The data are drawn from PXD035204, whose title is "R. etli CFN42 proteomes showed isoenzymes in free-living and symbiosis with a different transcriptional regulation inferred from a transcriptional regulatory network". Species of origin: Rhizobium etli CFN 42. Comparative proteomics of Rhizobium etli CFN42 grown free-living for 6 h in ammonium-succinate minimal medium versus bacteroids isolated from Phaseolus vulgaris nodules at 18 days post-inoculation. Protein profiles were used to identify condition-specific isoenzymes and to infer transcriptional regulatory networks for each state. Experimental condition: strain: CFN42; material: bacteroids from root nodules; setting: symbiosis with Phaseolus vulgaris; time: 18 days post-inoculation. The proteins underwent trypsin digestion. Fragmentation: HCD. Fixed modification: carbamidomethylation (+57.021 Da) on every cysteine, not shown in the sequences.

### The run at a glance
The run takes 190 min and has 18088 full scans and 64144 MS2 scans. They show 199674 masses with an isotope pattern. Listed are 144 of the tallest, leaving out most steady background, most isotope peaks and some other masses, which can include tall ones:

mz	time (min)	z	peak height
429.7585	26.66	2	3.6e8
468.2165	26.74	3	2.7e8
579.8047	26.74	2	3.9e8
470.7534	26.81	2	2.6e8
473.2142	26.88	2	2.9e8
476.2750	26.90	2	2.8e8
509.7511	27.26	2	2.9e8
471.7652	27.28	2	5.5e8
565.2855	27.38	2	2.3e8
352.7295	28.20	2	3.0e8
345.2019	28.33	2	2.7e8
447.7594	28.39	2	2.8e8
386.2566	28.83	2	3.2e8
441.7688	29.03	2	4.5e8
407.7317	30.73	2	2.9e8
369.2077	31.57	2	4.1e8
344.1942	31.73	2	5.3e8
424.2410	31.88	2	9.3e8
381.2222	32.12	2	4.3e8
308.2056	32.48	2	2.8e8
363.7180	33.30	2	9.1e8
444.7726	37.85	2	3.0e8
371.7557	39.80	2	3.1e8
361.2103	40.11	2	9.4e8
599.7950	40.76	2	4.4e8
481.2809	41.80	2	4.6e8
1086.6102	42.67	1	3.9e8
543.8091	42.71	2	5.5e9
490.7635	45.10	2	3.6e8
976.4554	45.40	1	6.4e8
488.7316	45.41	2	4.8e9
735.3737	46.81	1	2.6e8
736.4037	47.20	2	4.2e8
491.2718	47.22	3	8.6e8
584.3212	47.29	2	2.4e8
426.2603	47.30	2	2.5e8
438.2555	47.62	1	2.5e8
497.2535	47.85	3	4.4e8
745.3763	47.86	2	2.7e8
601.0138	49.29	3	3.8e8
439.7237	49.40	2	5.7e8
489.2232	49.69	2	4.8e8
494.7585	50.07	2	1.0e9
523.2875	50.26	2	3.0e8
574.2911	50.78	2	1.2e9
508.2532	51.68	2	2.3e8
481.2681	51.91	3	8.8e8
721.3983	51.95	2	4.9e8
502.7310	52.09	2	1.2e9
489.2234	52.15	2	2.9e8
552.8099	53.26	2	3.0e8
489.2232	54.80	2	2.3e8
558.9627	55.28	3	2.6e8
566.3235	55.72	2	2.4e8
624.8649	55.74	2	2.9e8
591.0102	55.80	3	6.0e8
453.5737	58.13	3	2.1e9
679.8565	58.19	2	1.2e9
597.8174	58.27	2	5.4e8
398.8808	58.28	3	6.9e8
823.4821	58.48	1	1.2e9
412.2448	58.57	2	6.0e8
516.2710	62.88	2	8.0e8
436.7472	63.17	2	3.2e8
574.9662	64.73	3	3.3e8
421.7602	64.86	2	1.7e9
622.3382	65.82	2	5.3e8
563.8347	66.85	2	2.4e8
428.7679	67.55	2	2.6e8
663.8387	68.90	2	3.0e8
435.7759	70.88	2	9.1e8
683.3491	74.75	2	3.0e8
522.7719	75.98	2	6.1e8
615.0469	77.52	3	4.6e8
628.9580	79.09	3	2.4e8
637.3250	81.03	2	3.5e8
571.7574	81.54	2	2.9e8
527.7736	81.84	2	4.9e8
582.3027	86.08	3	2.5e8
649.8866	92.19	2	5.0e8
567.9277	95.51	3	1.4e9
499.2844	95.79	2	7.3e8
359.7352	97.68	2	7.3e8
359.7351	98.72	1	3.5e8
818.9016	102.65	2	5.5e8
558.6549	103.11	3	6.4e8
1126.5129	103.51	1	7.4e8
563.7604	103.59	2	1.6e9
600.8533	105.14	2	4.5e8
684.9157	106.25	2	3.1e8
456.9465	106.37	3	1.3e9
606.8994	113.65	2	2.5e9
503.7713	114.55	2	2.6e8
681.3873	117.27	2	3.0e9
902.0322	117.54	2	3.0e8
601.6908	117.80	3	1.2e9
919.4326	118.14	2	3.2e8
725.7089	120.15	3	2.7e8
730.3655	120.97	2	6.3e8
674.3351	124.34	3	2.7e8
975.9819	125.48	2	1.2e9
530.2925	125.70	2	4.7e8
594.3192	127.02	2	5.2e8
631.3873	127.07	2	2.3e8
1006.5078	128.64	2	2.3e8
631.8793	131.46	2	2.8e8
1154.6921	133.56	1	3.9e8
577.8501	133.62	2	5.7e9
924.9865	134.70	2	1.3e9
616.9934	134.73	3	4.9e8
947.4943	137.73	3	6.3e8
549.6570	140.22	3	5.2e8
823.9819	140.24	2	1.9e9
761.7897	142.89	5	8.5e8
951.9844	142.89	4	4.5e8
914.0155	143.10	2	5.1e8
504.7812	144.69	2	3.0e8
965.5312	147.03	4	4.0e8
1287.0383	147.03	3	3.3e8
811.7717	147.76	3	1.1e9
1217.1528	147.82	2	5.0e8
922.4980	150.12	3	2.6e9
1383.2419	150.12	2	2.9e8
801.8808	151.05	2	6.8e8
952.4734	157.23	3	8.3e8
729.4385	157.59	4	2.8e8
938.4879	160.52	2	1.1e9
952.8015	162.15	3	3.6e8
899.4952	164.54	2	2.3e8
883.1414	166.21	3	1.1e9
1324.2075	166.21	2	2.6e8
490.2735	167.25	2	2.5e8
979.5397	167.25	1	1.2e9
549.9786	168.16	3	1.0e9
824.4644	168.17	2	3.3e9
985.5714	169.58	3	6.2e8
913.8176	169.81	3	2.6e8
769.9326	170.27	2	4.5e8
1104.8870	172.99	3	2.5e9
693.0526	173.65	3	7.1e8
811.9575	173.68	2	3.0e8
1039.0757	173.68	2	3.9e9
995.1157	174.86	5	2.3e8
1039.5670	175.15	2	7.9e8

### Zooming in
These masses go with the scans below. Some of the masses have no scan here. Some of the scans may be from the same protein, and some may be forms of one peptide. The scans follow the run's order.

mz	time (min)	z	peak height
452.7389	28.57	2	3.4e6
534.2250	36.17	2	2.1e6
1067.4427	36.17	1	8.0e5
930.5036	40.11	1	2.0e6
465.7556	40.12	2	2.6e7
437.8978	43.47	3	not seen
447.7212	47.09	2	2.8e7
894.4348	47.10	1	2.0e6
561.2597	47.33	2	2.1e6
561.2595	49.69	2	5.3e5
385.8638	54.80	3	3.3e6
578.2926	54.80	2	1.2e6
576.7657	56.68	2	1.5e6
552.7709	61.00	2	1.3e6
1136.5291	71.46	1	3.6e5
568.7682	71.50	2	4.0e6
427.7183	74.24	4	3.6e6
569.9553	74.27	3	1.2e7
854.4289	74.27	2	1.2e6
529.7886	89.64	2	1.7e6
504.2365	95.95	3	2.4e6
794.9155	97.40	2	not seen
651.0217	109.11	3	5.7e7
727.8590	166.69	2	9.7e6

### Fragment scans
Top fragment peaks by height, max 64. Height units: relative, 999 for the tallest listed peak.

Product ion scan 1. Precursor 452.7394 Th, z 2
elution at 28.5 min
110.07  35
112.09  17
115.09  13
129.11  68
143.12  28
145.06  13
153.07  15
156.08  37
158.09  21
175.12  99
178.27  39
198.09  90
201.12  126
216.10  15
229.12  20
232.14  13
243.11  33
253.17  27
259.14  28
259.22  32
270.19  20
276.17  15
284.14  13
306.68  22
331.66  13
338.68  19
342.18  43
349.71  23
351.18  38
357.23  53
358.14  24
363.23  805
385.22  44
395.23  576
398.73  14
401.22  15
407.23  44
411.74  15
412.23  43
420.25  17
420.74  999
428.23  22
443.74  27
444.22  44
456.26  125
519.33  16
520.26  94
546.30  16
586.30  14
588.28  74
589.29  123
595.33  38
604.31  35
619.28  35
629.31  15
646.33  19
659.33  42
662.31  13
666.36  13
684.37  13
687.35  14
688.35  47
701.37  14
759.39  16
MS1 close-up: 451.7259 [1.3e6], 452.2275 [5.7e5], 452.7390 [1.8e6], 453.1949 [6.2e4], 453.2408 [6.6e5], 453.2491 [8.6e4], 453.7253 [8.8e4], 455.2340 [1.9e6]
Candidate sequences:
#1 DIRPM[Oxidation]TR (80%)
Protein: Zn-dependent protease protein (tldD, Q2KBM5), if the peptide is right
Ions assigned:
mz,ion
112.09,imm(R-NH3)
158.09,y1-NH3
175.12,y1
201.12,a2
229.12,b2
259.14,y2-NH3
276.17,y2
306.68,y5-CH4SO 2+
338.68,y5 2+
357.23,a3
363.23,y6-CH4SO 2+
385.22,b3
395.23,y6 2+
420.74,parent-CH4SO 2+
443.74,parent-H2O 2+
444.22,parent-NH3 2+
456.26,y4-CH4SO
520.26,y4
629.31,b5
659.33,y5-NH3
666.36,b6-CH4SO

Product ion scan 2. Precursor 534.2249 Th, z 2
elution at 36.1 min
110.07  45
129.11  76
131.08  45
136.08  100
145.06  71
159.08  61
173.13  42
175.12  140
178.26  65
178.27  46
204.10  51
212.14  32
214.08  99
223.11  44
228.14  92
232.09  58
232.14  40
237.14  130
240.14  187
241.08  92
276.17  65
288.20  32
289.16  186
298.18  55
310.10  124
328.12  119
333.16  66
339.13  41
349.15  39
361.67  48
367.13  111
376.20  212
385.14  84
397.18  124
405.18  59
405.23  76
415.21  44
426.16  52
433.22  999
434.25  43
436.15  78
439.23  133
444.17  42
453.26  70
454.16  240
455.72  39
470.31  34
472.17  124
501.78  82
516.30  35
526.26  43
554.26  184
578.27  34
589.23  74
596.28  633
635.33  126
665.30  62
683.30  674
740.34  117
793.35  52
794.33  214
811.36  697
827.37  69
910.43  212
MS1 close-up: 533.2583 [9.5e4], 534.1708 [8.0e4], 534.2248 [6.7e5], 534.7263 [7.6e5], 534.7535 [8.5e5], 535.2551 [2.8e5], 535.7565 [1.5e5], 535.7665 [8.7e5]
Candidate sequences:
#1 [Gln->pyro-Glu]-QESGSYGSGGR (99%)
Protein: Zn-dependent protease protein (tldD, Q2KBM5)
Ions assigned:
mz,ion
136.08,imm(Y)
145.06,internal SG
175.12,y1
214.08,internal SGS-H2O
232.09,internal SGS
232.14,y2
241.08,b2
289.16,y3
310.10,b3-H2O
328.12,b3
333.16,y7-H2O 2+
361.67,y8-H2O 2+
367.13,b4-H2O
376.20,y4
385.14,b4
405.18,y9-H2O 2+
415.21,y5-H2O
433.22,y5
444.17,a5
454.16,b5-H2O
472.17,b5
578.27,y6-H2O
596.28,y6
665.30,y7-H2O
740.34,y8
827.37,y9
Probable second peptide in the scan: GTVQEDYTR (2+, m/z 534.75): b2 159.08, y2 276.17, y3 439.23, y4 554.26, y5 683.30, y6 811.36, y7 910.43

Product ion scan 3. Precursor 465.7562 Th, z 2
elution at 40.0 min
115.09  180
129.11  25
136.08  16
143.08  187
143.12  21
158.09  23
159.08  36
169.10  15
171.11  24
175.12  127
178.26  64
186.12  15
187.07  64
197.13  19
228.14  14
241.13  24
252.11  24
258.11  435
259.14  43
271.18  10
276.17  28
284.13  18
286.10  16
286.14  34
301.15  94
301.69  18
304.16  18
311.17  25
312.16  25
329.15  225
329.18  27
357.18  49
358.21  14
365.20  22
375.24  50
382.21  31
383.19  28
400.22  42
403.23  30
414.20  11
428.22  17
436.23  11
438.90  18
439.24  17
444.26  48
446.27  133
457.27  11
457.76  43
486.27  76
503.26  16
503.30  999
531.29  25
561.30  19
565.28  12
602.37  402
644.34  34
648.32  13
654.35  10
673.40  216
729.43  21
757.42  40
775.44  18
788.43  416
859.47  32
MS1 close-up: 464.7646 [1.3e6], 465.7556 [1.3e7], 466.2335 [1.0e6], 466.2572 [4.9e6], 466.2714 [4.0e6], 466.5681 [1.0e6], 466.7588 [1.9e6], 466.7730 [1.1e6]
Candidate sequences:
#1 AADAVGAVTR (99%)
Protein: Zn-dependent protease protein (tldD, Q2KBM5)
Ions assigned:
mz,ion
115.09,a2
143.08,b2
143.12,internal AV-CO
158.09,y1-NH3
159.08,internal AD-CO
171.11,internal AV
175.12,y1
187.07,internal AD
228.14,internal AVG
258.11,b3
259.14,y2-NH3
276.17,y2
286.14,internal DAV
301.15,a4
301.69,y6 2+
329.15,b4
329.18,internal GAVT
357.18,internal ADAV
358.21,y3-NH3
375.24,y3
400.22,a5
428.22,b5
446.27,y4
486.27,y5-NH3
503.30,y5
602.37,y6
673.40,y7
788.43,y8
859.47,y9

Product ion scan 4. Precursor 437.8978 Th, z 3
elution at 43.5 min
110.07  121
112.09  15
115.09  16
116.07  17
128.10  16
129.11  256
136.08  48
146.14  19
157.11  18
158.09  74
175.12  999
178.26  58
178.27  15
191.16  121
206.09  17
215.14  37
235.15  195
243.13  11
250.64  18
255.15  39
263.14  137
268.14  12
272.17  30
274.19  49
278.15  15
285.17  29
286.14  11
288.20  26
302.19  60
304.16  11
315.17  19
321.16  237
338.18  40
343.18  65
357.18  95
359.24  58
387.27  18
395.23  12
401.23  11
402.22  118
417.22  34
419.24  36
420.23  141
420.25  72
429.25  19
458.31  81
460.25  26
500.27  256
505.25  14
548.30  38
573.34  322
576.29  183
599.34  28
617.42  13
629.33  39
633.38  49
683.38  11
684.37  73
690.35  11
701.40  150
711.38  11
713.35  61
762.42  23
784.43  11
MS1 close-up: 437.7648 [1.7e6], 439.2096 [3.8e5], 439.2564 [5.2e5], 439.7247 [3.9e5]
Candidate sequences:
#1 RQGYAHVPMPR (99%)
Protein: Zn-dependent protease protein (tldD, Q2KBM5)
Ions assigned:
mz,ion
110.07,imm(H)
112.09,imm(R-NH3)
136.08,imm(Y)
157.11,y1-H2O
158.09,y1-NH3
175.12,y1
250.64,y4 2+
255.15,y2-NH3
268.14,b2-NH3
272.17,y2
285.17,b2
357.18,b6 2+
500.27,y4
505.25,b4
548.30,a5
576.29,b5
599.34,y5
713.35,b6

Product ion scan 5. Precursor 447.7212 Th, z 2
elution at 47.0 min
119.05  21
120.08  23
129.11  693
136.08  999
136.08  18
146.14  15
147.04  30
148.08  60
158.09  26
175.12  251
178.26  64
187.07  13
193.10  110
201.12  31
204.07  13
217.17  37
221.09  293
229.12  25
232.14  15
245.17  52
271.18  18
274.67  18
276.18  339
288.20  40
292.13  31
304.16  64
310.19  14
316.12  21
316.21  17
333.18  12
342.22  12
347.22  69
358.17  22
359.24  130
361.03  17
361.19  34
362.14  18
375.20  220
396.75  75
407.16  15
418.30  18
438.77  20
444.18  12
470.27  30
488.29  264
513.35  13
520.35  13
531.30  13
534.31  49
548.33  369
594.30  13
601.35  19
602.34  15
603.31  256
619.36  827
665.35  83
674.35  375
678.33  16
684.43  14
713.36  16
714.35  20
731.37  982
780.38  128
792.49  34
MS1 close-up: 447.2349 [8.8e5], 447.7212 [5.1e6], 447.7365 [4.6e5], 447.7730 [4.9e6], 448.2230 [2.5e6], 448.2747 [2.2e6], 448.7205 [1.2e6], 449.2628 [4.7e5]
Candidate sequences:
#1 YGADEALR (99%)
Protein: Zn-dependent protease protein (tldD, Q2KBM5)
Ions assigned:
mz,ion
136.08,imm(Y)
158.09,y1-NH3
175.12,y1
187.07,internal AD
193.10,a2
221.09,b2
271.18,y2-NH3
288.20,y2
292.13,b3
316.12,internal ADE
342.22,y3-NH3
359.24,y3
407.16,b4
470.27,y4-H2O
488.29,y4
603.31,y5
674.35,y6
713.36,y7-H2O
714.35,y7-NH3
731.37,y7

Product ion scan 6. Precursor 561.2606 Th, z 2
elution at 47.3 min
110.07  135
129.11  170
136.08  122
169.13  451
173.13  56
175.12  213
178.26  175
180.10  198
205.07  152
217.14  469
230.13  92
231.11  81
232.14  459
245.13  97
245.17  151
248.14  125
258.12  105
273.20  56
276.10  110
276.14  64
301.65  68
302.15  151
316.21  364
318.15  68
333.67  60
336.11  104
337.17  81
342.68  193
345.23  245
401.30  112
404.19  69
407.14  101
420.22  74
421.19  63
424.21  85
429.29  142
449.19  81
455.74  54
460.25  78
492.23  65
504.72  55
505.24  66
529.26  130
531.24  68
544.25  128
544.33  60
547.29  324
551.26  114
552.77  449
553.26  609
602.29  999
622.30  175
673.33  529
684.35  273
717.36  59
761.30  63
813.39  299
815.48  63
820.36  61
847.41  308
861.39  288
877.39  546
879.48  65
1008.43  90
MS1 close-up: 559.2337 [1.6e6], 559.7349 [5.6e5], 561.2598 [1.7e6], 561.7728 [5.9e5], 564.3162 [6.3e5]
Candidate sequences:
#1 LMGM[Oxidation]APTGN[Deamidated]GR (99%)
Protein: Zn-dependent protease protein (tldD, Q2KBM5)
Ions assigned:
mz,ion
175.12,y1
217.14,a2
232.14,y2
245.13,b2
276.10,internal GM[Oxidation]A
301.65,y6 2+
302.15,b3
336.11,internal MGM[Oxidation]
337.17,y7 2+
404.19,y4
407.14,internal MGM[Oxidation]A
449.19,b4
504.72,y10 2+
505.24,y5
529.26,parent-CH4SO 2+
602.29,y6
673.33,y7
813.39,y9-CH4SO
820.36,y8
877.39,y9
1008.43,y10

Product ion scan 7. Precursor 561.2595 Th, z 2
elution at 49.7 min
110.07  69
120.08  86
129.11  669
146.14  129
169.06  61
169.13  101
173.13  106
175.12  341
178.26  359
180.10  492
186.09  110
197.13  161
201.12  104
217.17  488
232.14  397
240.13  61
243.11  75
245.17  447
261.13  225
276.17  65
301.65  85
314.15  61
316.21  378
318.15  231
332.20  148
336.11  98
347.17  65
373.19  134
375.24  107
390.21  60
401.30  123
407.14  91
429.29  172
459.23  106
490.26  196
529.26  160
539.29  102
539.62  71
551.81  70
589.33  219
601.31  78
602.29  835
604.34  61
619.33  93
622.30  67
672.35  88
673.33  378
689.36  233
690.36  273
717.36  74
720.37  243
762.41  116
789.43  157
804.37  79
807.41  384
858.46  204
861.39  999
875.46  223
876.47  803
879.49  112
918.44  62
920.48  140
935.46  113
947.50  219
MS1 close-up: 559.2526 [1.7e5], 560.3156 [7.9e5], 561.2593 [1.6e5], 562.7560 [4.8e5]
Same precursor as scan 6, but 2 min later. A modification may sit on another residue here, which would move the fragments between the two sites. Recurring here: that scan's y1, y2, y6, y6 2+ and y7.
Candidate sequences:
#1 LM[Oxidation]GMAPTGN[Deamidated]GR (99%)
Protein: Zn-dependent protease protein (tldD, Q2KBM5)
Ions assigned:
mz,ion
175.12,y1
197.13,b2-CH4SO
232.14,y2
261.13,b2
301.65,y6 2+
318.15,b3
336.11,internal M[Oxidation]GM
347.17,y3
407.14,internal M[Oxidation]GMA
529.26,parent-CH4SO 2+
602.29,y6
673.33,y7
804.37,y8
861.39,y9

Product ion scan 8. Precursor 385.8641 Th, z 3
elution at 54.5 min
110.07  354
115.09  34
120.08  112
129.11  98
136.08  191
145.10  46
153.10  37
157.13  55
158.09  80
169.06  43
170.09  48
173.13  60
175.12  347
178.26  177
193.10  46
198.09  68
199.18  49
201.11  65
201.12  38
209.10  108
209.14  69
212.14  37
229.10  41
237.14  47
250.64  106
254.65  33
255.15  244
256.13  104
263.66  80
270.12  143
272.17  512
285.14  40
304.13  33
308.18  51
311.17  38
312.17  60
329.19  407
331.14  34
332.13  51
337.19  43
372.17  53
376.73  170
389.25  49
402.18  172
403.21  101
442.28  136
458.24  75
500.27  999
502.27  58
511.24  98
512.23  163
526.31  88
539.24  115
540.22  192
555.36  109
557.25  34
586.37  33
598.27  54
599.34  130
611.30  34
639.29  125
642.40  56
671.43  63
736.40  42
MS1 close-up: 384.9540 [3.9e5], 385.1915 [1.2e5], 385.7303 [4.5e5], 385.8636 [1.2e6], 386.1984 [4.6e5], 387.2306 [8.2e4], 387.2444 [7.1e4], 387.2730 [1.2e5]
Relative to scan 4, the neutral mass is about 156.10 Da lighter. Recurring here: that scan's y1, y2, y4, y4 2+ and y5. Moved by the same mass: that scan's b6 to 557.25 (b5 here).
Candidate sequences:
#1 QGYAHVPMPR (99%)
Protein: Zn-dependent protease protein (tldD, Q2KBM5)
Ions assigned:
mz,ion
110.07,imm(H)
136.08,imm(Y)
158.09,a2
169.06,b2-NH3
175.12,y1
201.11,internal PM-CO
209.10,internal AH
209.14,internal HV-CO
229.10,internal PM
237.14,internal HV
250.64,y4 2+
255.15,y2-NH3
270.12,b5-H2O 2+
272.17,y2
308.18,internal AHV
331.14,b3-H2O
332.13,b3-NH3
372.17,internal YAH
402.18,b4-H2O
403.21,y3
500.27,y4
539.24,b5-H2O
540.22,b5-NH3
557.25,b5
599.34,y5
639.29,b6-NH3
736.40,y6
Probable second peptide in the scan: QSILPGR (2+, m/z 385.73): y3 329.19, y4 442.28, y5 555.36, y6 642.40

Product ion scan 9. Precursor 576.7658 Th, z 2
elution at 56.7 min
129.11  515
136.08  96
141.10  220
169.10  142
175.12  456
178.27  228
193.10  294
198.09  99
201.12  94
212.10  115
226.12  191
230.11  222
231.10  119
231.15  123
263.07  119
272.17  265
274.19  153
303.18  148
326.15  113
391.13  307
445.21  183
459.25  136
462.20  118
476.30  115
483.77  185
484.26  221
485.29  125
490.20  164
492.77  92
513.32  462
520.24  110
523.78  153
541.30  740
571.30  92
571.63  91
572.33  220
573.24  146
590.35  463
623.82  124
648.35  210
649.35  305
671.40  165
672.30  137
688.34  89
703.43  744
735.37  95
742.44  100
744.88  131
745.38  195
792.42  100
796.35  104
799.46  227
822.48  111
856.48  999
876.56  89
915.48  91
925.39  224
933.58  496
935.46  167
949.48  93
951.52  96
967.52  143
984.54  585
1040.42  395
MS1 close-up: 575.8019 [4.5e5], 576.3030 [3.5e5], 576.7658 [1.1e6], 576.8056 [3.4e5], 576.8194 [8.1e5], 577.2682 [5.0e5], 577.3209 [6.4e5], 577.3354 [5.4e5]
Candidate sequences:
#1 M[Oxidation]DQVTVGGTQT (90%)
Protein: Zn-dependent protease protein (tldD, Q2KBM5)
Ions assigned:
mz,ion
230.11,y2-H2O
231.10,y2-NH3
263.07,b2
391.13,b3
445.21,y5-H2O
462.20,a4
490.20,b4
573.24,b5-H2O
672.30,b6-H2O
745.38,y8-NH3
Probable second peptide in the scan: APQGGAVLFHR (2+, m/z 576.82): b2 169.10, y1 175.12, y4 572.33, y5 671.40, y6 742.44, y7 799.46, y8 856.48, y9 984.54

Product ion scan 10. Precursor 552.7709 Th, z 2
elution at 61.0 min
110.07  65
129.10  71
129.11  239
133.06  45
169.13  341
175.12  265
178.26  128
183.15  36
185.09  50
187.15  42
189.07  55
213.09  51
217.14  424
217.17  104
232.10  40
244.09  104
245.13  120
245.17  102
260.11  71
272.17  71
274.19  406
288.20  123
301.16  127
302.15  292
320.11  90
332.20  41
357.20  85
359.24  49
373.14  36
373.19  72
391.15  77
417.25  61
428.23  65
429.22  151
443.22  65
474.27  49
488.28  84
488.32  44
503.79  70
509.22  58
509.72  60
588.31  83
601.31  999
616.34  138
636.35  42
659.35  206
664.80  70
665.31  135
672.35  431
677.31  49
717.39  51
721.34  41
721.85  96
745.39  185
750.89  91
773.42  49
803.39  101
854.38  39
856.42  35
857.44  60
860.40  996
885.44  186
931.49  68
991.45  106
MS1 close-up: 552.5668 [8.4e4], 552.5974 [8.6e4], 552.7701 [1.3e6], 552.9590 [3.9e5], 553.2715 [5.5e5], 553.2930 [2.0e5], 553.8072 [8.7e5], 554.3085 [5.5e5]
Against scan 6, the neutral mass is about 16.98 Da lighter. The peaks in common include scan 6's b2, b3 and y1. Moved by the same mass: that scan's y8 to 803.39, y9 to 860.40, y10 to 991.45.
Candidate sequences:
#1 LMGMAPTGNGR (99%)
Protein: Zn-dependent protease protein (tldD, Q2KBM5)
Ions assigned:
mz,ion
175.12,y1
189.07,internal MG
217.14,a2
245.13,b2
260.11,internal GMA
301.16,y6 2+
302.15,b3
320.11,internal MGM
391.15,internal MGMA
601.31,y6
672.35,y7
803.39,y8
860.40,y9
991.45,y10

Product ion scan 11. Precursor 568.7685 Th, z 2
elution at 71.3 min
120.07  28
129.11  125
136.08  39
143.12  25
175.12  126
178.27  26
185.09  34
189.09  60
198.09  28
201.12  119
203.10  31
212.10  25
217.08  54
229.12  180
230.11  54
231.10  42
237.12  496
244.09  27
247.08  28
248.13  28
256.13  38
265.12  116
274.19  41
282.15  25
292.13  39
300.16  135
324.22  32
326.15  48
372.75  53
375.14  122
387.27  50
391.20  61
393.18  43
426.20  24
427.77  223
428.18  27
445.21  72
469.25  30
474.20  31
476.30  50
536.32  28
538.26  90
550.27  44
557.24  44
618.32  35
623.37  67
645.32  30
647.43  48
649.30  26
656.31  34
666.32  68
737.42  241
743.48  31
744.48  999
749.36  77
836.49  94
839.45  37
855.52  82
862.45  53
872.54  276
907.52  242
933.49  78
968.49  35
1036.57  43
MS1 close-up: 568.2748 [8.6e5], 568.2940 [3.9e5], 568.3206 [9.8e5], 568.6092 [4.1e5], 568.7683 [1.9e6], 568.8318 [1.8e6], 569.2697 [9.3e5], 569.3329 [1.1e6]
Relative to scan 9, this peptide measures about 15.99 Da lighter. Shifted by that mass: that scan's b2 to 247.08, b3 to 375.14, b4 to 474.20.
Candidate sequences:
#1 MDQVTVGGTQT (90%)
Protein: Zn-dependent protease protein (tldD, Q2KBM5)
Ions assigned:
mz,ion
120.07,y1
230.11,y2-H2O
231.10,y2-NH3
247.08,b2
248.13,y2
375.14,b3
445.21,y5-H2O
474.20,b4
557.24,b5-H2O
645.32,y7-H2O
656.31,b6-H2O

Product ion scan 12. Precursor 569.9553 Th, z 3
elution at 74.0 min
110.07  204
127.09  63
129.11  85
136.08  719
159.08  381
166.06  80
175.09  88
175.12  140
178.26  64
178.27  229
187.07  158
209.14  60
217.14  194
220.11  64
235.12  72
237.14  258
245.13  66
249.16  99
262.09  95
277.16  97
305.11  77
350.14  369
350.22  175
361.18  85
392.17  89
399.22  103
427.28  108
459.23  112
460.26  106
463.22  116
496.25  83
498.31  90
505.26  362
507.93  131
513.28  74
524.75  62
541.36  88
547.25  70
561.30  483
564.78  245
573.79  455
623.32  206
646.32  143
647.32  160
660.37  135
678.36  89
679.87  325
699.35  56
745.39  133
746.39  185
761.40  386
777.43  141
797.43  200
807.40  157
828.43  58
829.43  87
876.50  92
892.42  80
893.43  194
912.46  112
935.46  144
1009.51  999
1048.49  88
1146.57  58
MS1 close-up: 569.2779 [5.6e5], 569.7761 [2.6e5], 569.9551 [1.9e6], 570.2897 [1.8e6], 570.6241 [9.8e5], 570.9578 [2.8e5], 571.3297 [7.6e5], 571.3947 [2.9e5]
Candidate sequences:
#1 DAYLVHPDHVTVGER (99%)
Protein: Hypothetical conserved protein (RHE_CH00973, Q2KBK2)
Ions assigned:
mz,ion
110.07,imm(H)
136.08,imm(Y)
159.08,a2
175.12,y1
187.07,b2
209.14,internal VH-CO
235.12,internal HP
237.14,internal VH
249.16,internal YL-CO
277.16,internal YL
350.14,b3
350.22,internal LVH
361.18,y3
399.22,y7 2+
460.26,y4
463.22,b4
496.25,y9-H2O 2+
505.26,y9 2+
507.93,y13 3+
513.28,internal YLVH
524.75,b9 2+
561.30,y5
564.78,y10-H2O 2+
573.79,y10 2+
623.32,y11 2+
660.37,y6
679.87,y12 2+
699.35,b6
761.40,y13 2+
797.43,y7
893.43,b8-H2O
912.46,y8
1009.51,y9
1048.49,b9
1146.57,y10
Probable second peptide in the scan: MIM[Oxidation]VVDEAGR (2+, m/z 568.78): b2 245.13, b3 392.17, y5 547.25, y6 646.32, y7 745.39, y8 892.42

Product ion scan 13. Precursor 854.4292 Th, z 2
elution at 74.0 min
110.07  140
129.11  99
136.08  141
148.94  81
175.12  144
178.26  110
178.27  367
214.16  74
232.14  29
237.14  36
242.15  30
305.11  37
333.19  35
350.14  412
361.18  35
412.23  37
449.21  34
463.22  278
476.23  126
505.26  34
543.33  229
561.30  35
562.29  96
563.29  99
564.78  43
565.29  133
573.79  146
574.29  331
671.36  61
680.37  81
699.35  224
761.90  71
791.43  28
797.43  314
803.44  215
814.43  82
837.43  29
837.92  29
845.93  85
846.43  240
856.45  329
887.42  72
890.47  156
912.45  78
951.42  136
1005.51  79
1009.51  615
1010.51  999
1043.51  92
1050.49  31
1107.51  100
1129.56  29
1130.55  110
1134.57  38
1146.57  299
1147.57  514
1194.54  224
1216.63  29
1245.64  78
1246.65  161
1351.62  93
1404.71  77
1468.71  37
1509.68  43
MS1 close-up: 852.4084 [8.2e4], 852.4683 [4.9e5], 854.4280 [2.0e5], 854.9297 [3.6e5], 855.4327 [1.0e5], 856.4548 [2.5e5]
Same neutral mass as scan 12, at another charge and at about the same time. Recurring here: scan 12's y3, y5, y7, y8, y9, y9 2+, y10 and y10 2+.
Candidate sequences:
#1 DAYLVHPDHVTVGER (99%)
Protein: Hypothetical conserved protein (RHE_CH00973, Q2KBK2)
Ions assigned:
mz,ion
110.07,imm(H)
136.08,imm(Y)
175.12,y1
237.14,internal VH
350.14,b3
361.18,y3
463.22,b4
505.26,y9 2+
561.30,y5
562.29,b5
564.78,y10-H2O 2+
573.79,y10 2+
574.29,b10 2+
671.36,y12-NH3 2+
699.35,b6
797.43,y7
912.45,y8
1009.51,y9
1129.56,b10-H2O
1146.57,y10
1245.64,y11
1404.71,b13

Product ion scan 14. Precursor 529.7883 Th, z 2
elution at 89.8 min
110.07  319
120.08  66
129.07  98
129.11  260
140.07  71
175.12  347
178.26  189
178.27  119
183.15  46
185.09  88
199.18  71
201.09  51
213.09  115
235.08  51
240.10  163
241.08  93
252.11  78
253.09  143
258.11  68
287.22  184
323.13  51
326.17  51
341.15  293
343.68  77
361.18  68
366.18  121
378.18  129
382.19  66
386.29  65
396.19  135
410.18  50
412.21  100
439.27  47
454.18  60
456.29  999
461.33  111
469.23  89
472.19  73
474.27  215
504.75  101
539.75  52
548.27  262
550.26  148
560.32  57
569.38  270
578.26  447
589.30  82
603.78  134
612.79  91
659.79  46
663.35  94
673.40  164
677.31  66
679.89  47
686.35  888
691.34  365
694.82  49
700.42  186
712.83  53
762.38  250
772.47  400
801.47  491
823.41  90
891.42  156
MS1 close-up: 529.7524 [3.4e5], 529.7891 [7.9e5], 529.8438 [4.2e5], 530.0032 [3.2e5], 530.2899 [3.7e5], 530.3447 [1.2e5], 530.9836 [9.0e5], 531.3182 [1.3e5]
Candidate sequences:
#1 EQTMIPLAR (99%)
Protein: Fatty acid desaturase protein (RHE_CH00771, Q2KC51)
Ions assigned:
mz,ion
175.12,y1
240.10,b2-H2O
241.08,b2-NH3
258.11,b2
341.15,b3-H2O
439.27,y4-NH3
456.29,y4
472.19,b4-H2O
569.38,y5
700.42,y6
801.47,y7

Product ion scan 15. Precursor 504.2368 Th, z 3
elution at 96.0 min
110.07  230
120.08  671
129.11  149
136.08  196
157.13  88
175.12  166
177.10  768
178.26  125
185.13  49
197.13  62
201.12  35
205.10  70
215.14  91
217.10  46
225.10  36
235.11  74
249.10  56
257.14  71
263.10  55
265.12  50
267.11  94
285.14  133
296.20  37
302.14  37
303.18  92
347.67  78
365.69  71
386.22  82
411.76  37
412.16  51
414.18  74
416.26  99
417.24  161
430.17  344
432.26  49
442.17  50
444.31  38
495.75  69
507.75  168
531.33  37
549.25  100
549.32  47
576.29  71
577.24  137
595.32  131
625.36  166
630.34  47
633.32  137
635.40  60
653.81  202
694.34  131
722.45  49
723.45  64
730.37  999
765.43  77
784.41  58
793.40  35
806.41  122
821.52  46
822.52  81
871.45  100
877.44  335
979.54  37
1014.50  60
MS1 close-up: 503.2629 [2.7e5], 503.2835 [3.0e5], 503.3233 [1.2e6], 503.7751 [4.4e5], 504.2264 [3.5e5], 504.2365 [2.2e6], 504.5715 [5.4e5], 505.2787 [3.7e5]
Candidate sequences:
#1 GFYEHFPGCLQR (99%)
Protein: Fatty acid desaturase protein (RHE_CH00771, Q2KC51)
Ions assigned:
mz,ion
110.07,imm(H)
120.08,imm(F)
136.08,imm(Y)
175.12,y1
177.10,a2
205.10,b2
249.10,internal EH-H2O
257.14,internal HF-CO
267.11,internal EH
285.14,internal HF
303.18,y2
365.69,y6 2+
412.16,internal YEH-H2O
414.18,internal EHF
416.26,y3
430.17,internal YEH
507.75,y8 2+
576.29,y4
577.24,internal FYEH
633.32,y5
653.81,y10 2+
730.37,y6
877.44,y7
1014.50,y8

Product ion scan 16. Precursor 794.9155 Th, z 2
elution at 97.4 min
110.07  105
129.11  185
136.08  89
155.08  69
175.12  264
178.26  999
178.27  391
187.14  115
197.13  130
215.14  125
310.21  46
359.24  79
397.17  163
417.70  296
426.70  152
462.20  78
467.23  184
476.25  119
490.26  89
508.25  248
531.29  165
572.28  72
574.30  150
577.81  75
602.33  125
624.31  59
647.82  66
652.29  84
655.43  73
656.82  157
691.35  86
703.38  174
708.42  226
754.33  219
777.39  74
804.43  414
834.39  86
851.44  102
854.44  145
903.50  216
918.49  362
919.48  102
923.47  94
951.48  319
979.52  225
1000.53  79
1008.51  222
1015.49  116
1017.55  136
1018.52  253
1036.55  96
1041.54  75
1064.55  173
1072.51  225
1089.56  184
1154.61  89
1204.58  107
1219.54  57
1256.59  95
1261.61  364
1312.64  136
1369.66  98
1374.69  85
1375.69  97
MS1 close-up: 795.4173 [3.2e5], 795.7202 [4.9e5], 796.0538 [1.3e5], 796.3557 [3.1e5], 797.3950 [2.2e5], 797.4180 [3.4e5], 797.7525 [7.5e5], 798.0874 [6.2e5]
Candidate sequences:
#1 ITLGDADVTTAPSATR (99%)
Protein: Probable branched-chain amino acid ABC transporter, ATP-binding protein (RHE_CH03449, Q2K4N0)
Ions assigned:
mz,ion
175.12,y1
187.14,a2
197.13,b2-H2O
215.14,b2
310.21,b3-H2O
531.29,y5
602.33,y6
703.38,y7
804.43,y8
903.50,y9
1018.52,y10
1089.56,y11
1204.58,y12
1261.61,y13
1374.69,y14
1375.69,y14 iso1
Probable second peptide in the scan: DRHGGEVTVLTM[Oxidation]GPPM[Oxidation]AEDALR (3+, m/z 795.38): y3 359.24, b6 652.29, y9 1015.49, b10 1064.55, y10 1072.51, b12 1312.64, b13 1369.66

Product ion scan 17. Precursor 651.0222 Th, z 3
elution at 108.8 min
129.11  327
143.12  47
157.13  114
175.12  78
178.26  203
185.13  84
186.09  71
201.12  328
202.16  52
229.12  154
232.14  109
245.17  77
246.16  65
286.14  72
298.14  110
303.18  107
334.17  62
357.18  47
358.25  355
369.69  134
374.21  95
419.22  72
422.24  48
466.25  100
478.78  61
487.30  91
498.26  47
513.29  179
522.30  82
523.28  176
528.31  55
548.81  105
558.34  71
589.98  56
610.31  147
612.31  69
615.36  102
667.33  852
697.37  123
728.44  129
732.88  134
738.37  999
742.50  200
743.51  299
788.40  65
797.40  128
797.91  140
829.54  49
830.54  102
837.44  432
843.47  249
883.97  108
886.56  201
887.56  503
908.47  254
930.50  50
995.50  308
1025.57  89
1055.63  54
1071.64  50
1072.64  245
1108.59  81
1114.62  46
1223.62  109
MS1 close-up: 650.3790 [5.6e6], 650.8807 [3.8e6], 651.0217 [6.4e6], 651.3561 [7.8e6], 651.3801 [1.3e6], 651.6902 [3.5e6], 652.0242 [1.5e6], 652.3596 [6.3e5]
Candidate sequences:
#1 ALSGGIGVWLAADKYGGSAR at M+2 (60%)
Protein: Fatty acid desaturase protein (RHE_CH00771, Q2KC51), if the peptide is right
Ions assigned:
mz,ion
157.13,a2
175.12,y1
185.13,b2
246.16,y2
498.26,y10 2+
610.31,y6
697.37,y13 2+
930.50,y19-H2O 2+
995.50,y10
1025.57,b11
1108.59,y11

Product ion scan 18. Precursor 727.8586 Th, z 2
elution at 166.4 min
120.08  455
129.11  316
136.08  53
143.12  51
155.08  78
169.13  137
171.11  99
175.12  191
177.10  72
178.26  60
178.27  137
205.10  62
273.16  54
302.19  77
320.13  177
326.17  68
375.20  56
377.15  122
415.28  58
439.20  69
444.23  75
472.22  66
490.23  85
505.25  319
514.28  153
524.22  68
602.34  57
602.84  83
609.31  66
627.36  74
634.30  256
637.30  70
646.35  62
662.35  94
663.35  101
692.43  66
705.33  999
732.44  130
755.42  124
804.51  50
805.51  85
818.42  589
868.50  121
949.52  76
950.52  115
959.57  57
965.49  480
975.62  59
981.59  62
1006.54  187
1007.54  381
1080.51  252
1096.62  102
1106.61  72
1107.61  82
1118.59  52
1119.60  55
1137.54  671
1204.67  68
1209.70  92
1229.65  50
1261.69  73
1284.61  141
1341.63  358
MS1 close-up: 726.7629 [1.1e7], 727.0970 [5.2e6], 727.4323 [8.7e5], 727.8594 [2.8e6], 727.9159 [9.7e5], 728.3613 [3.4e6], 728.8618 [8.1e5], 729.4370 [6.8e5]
Candidate sequences:
#1 IGFGDFIAEGSWR (99%)
Protein: Zn-dependent protease protein (tldD, Q2KBM5)
Ions assigned:
mz,ion
120.08,imm(F)
143.12,a2
171.11,b2
175.12,y1
177.10,internal GF-CO
205.10,internal GF
320.13,internal FGD
375.20,b4
377.15,internal GFGD
472.22,b5-H2O
490.23,b5
505.25,y4
609.31,a6
634.30,y5
637.30,b6
705.33,y6
818.42,y7
965.49,y8
1080.51,y9
1137.54,y10
1284.61,y11
1341.63,y12
Probable second peptide in the scan: FPLDLLQIGPGQR (2+, m/z 727.42): y5 514.28, y6 627.36, y7 755.42, y8 868.50, y9 981.59, y10 1096.62, y11 1209.70

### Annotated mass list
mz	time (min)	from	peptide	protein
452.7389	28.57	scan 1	DIRPM[Oxidation]TR (uncertain)	tldD, if the peptide is right
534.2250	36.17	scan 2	[Gln->pyro-Glu]-QESGSYGSGGR	tldD
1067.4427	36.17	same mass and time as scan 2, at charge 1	[Gln->pyro-Glu]-QESGSYGSGGR	tldD
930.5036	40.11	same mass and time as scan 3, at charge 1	AADAVGAVTR	tldD
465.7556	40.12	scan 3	AADAVGAVTR	tldD
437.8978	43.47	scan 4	RQGYAHVPMPR	tldD
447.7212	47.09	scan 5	YGADEALR	tldD
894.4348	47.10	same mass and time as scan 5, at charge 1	YGADEALR	tldD
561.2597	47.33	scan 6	LMGM[Oxidation]APTGN[Deamidated]GR	tldD
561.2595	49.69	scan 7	LM[Oxidation]GMAPTGN[Deamidated]GR	tldD
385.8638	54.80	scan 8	QGYAHVPMPR	tldD
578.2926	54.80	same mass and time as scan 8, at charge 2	QGYAHVPMPR	tldD
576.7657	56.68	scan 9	M[Oxidation]DQVTVGGTQT	tldD
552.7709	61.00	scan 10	LMGMAPTGNGR	tldD
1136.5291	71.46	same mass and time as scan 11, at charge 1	MDQVTVGGTQT	tldD
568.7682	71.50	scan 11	MDQVTVGGTQT	tldD
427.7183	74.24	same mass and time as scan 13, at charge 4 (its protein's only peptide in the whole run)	DAYLVHPDHVTVGER	Hypothetical conserved protein (Q2KBK2) (rests on one peptide)
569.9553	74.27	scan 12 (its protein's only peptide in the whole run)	DAYLVHPDHVTVGER	Hypothetical conserved protein (Q2KBK2) (rests on one peptide)
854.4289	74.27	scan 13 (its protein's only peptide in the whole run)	DAYLVHPDHVTVGER	Hypothetical conserved protein (Q2KBK2) (rests on one peptide)
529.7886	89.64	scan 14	EQTMIPLAR	Fatty acid desaturase protein (Q2KC51)
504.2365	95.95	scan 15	GFYEHFPGCLQR	Fatty acid desaturase protein (Q2KC51)
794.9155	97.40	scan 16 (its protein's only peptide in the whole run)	ITLGDADVTTAPSATR	Probable branched-chain amino acid ABC transporter, ATP-binding protein (Q2K4N0) (rests on one peptide)
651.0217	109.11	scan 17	ALSGGIGVWLAADKYGGSAR at M+2 (uncertain)	Fatty acid desaturase protein (Q2KC51), if the peptide is right
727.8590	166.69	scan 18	IGFGDFIAEGSWR	tldD

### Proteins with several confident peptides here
- Scans 2, 3, 4, 5, 6, 7, 8, 9, 10, 11 and 18: 8 peptides of Zn-dependent protease protein (tldD, Q2KBM5). These scans cover residues 86-95, 190-221, 330-351 and 461-471 of its 471 residues. Scan 1 may belong here too.
- Scans 14 and 15: 2 peptides of Fatty acid desaturase protein (RHE_CH00771, Q2KC51). These scans cover residues 235-243 and 288-299 of its 327 residues. Scan 17 may belong here too.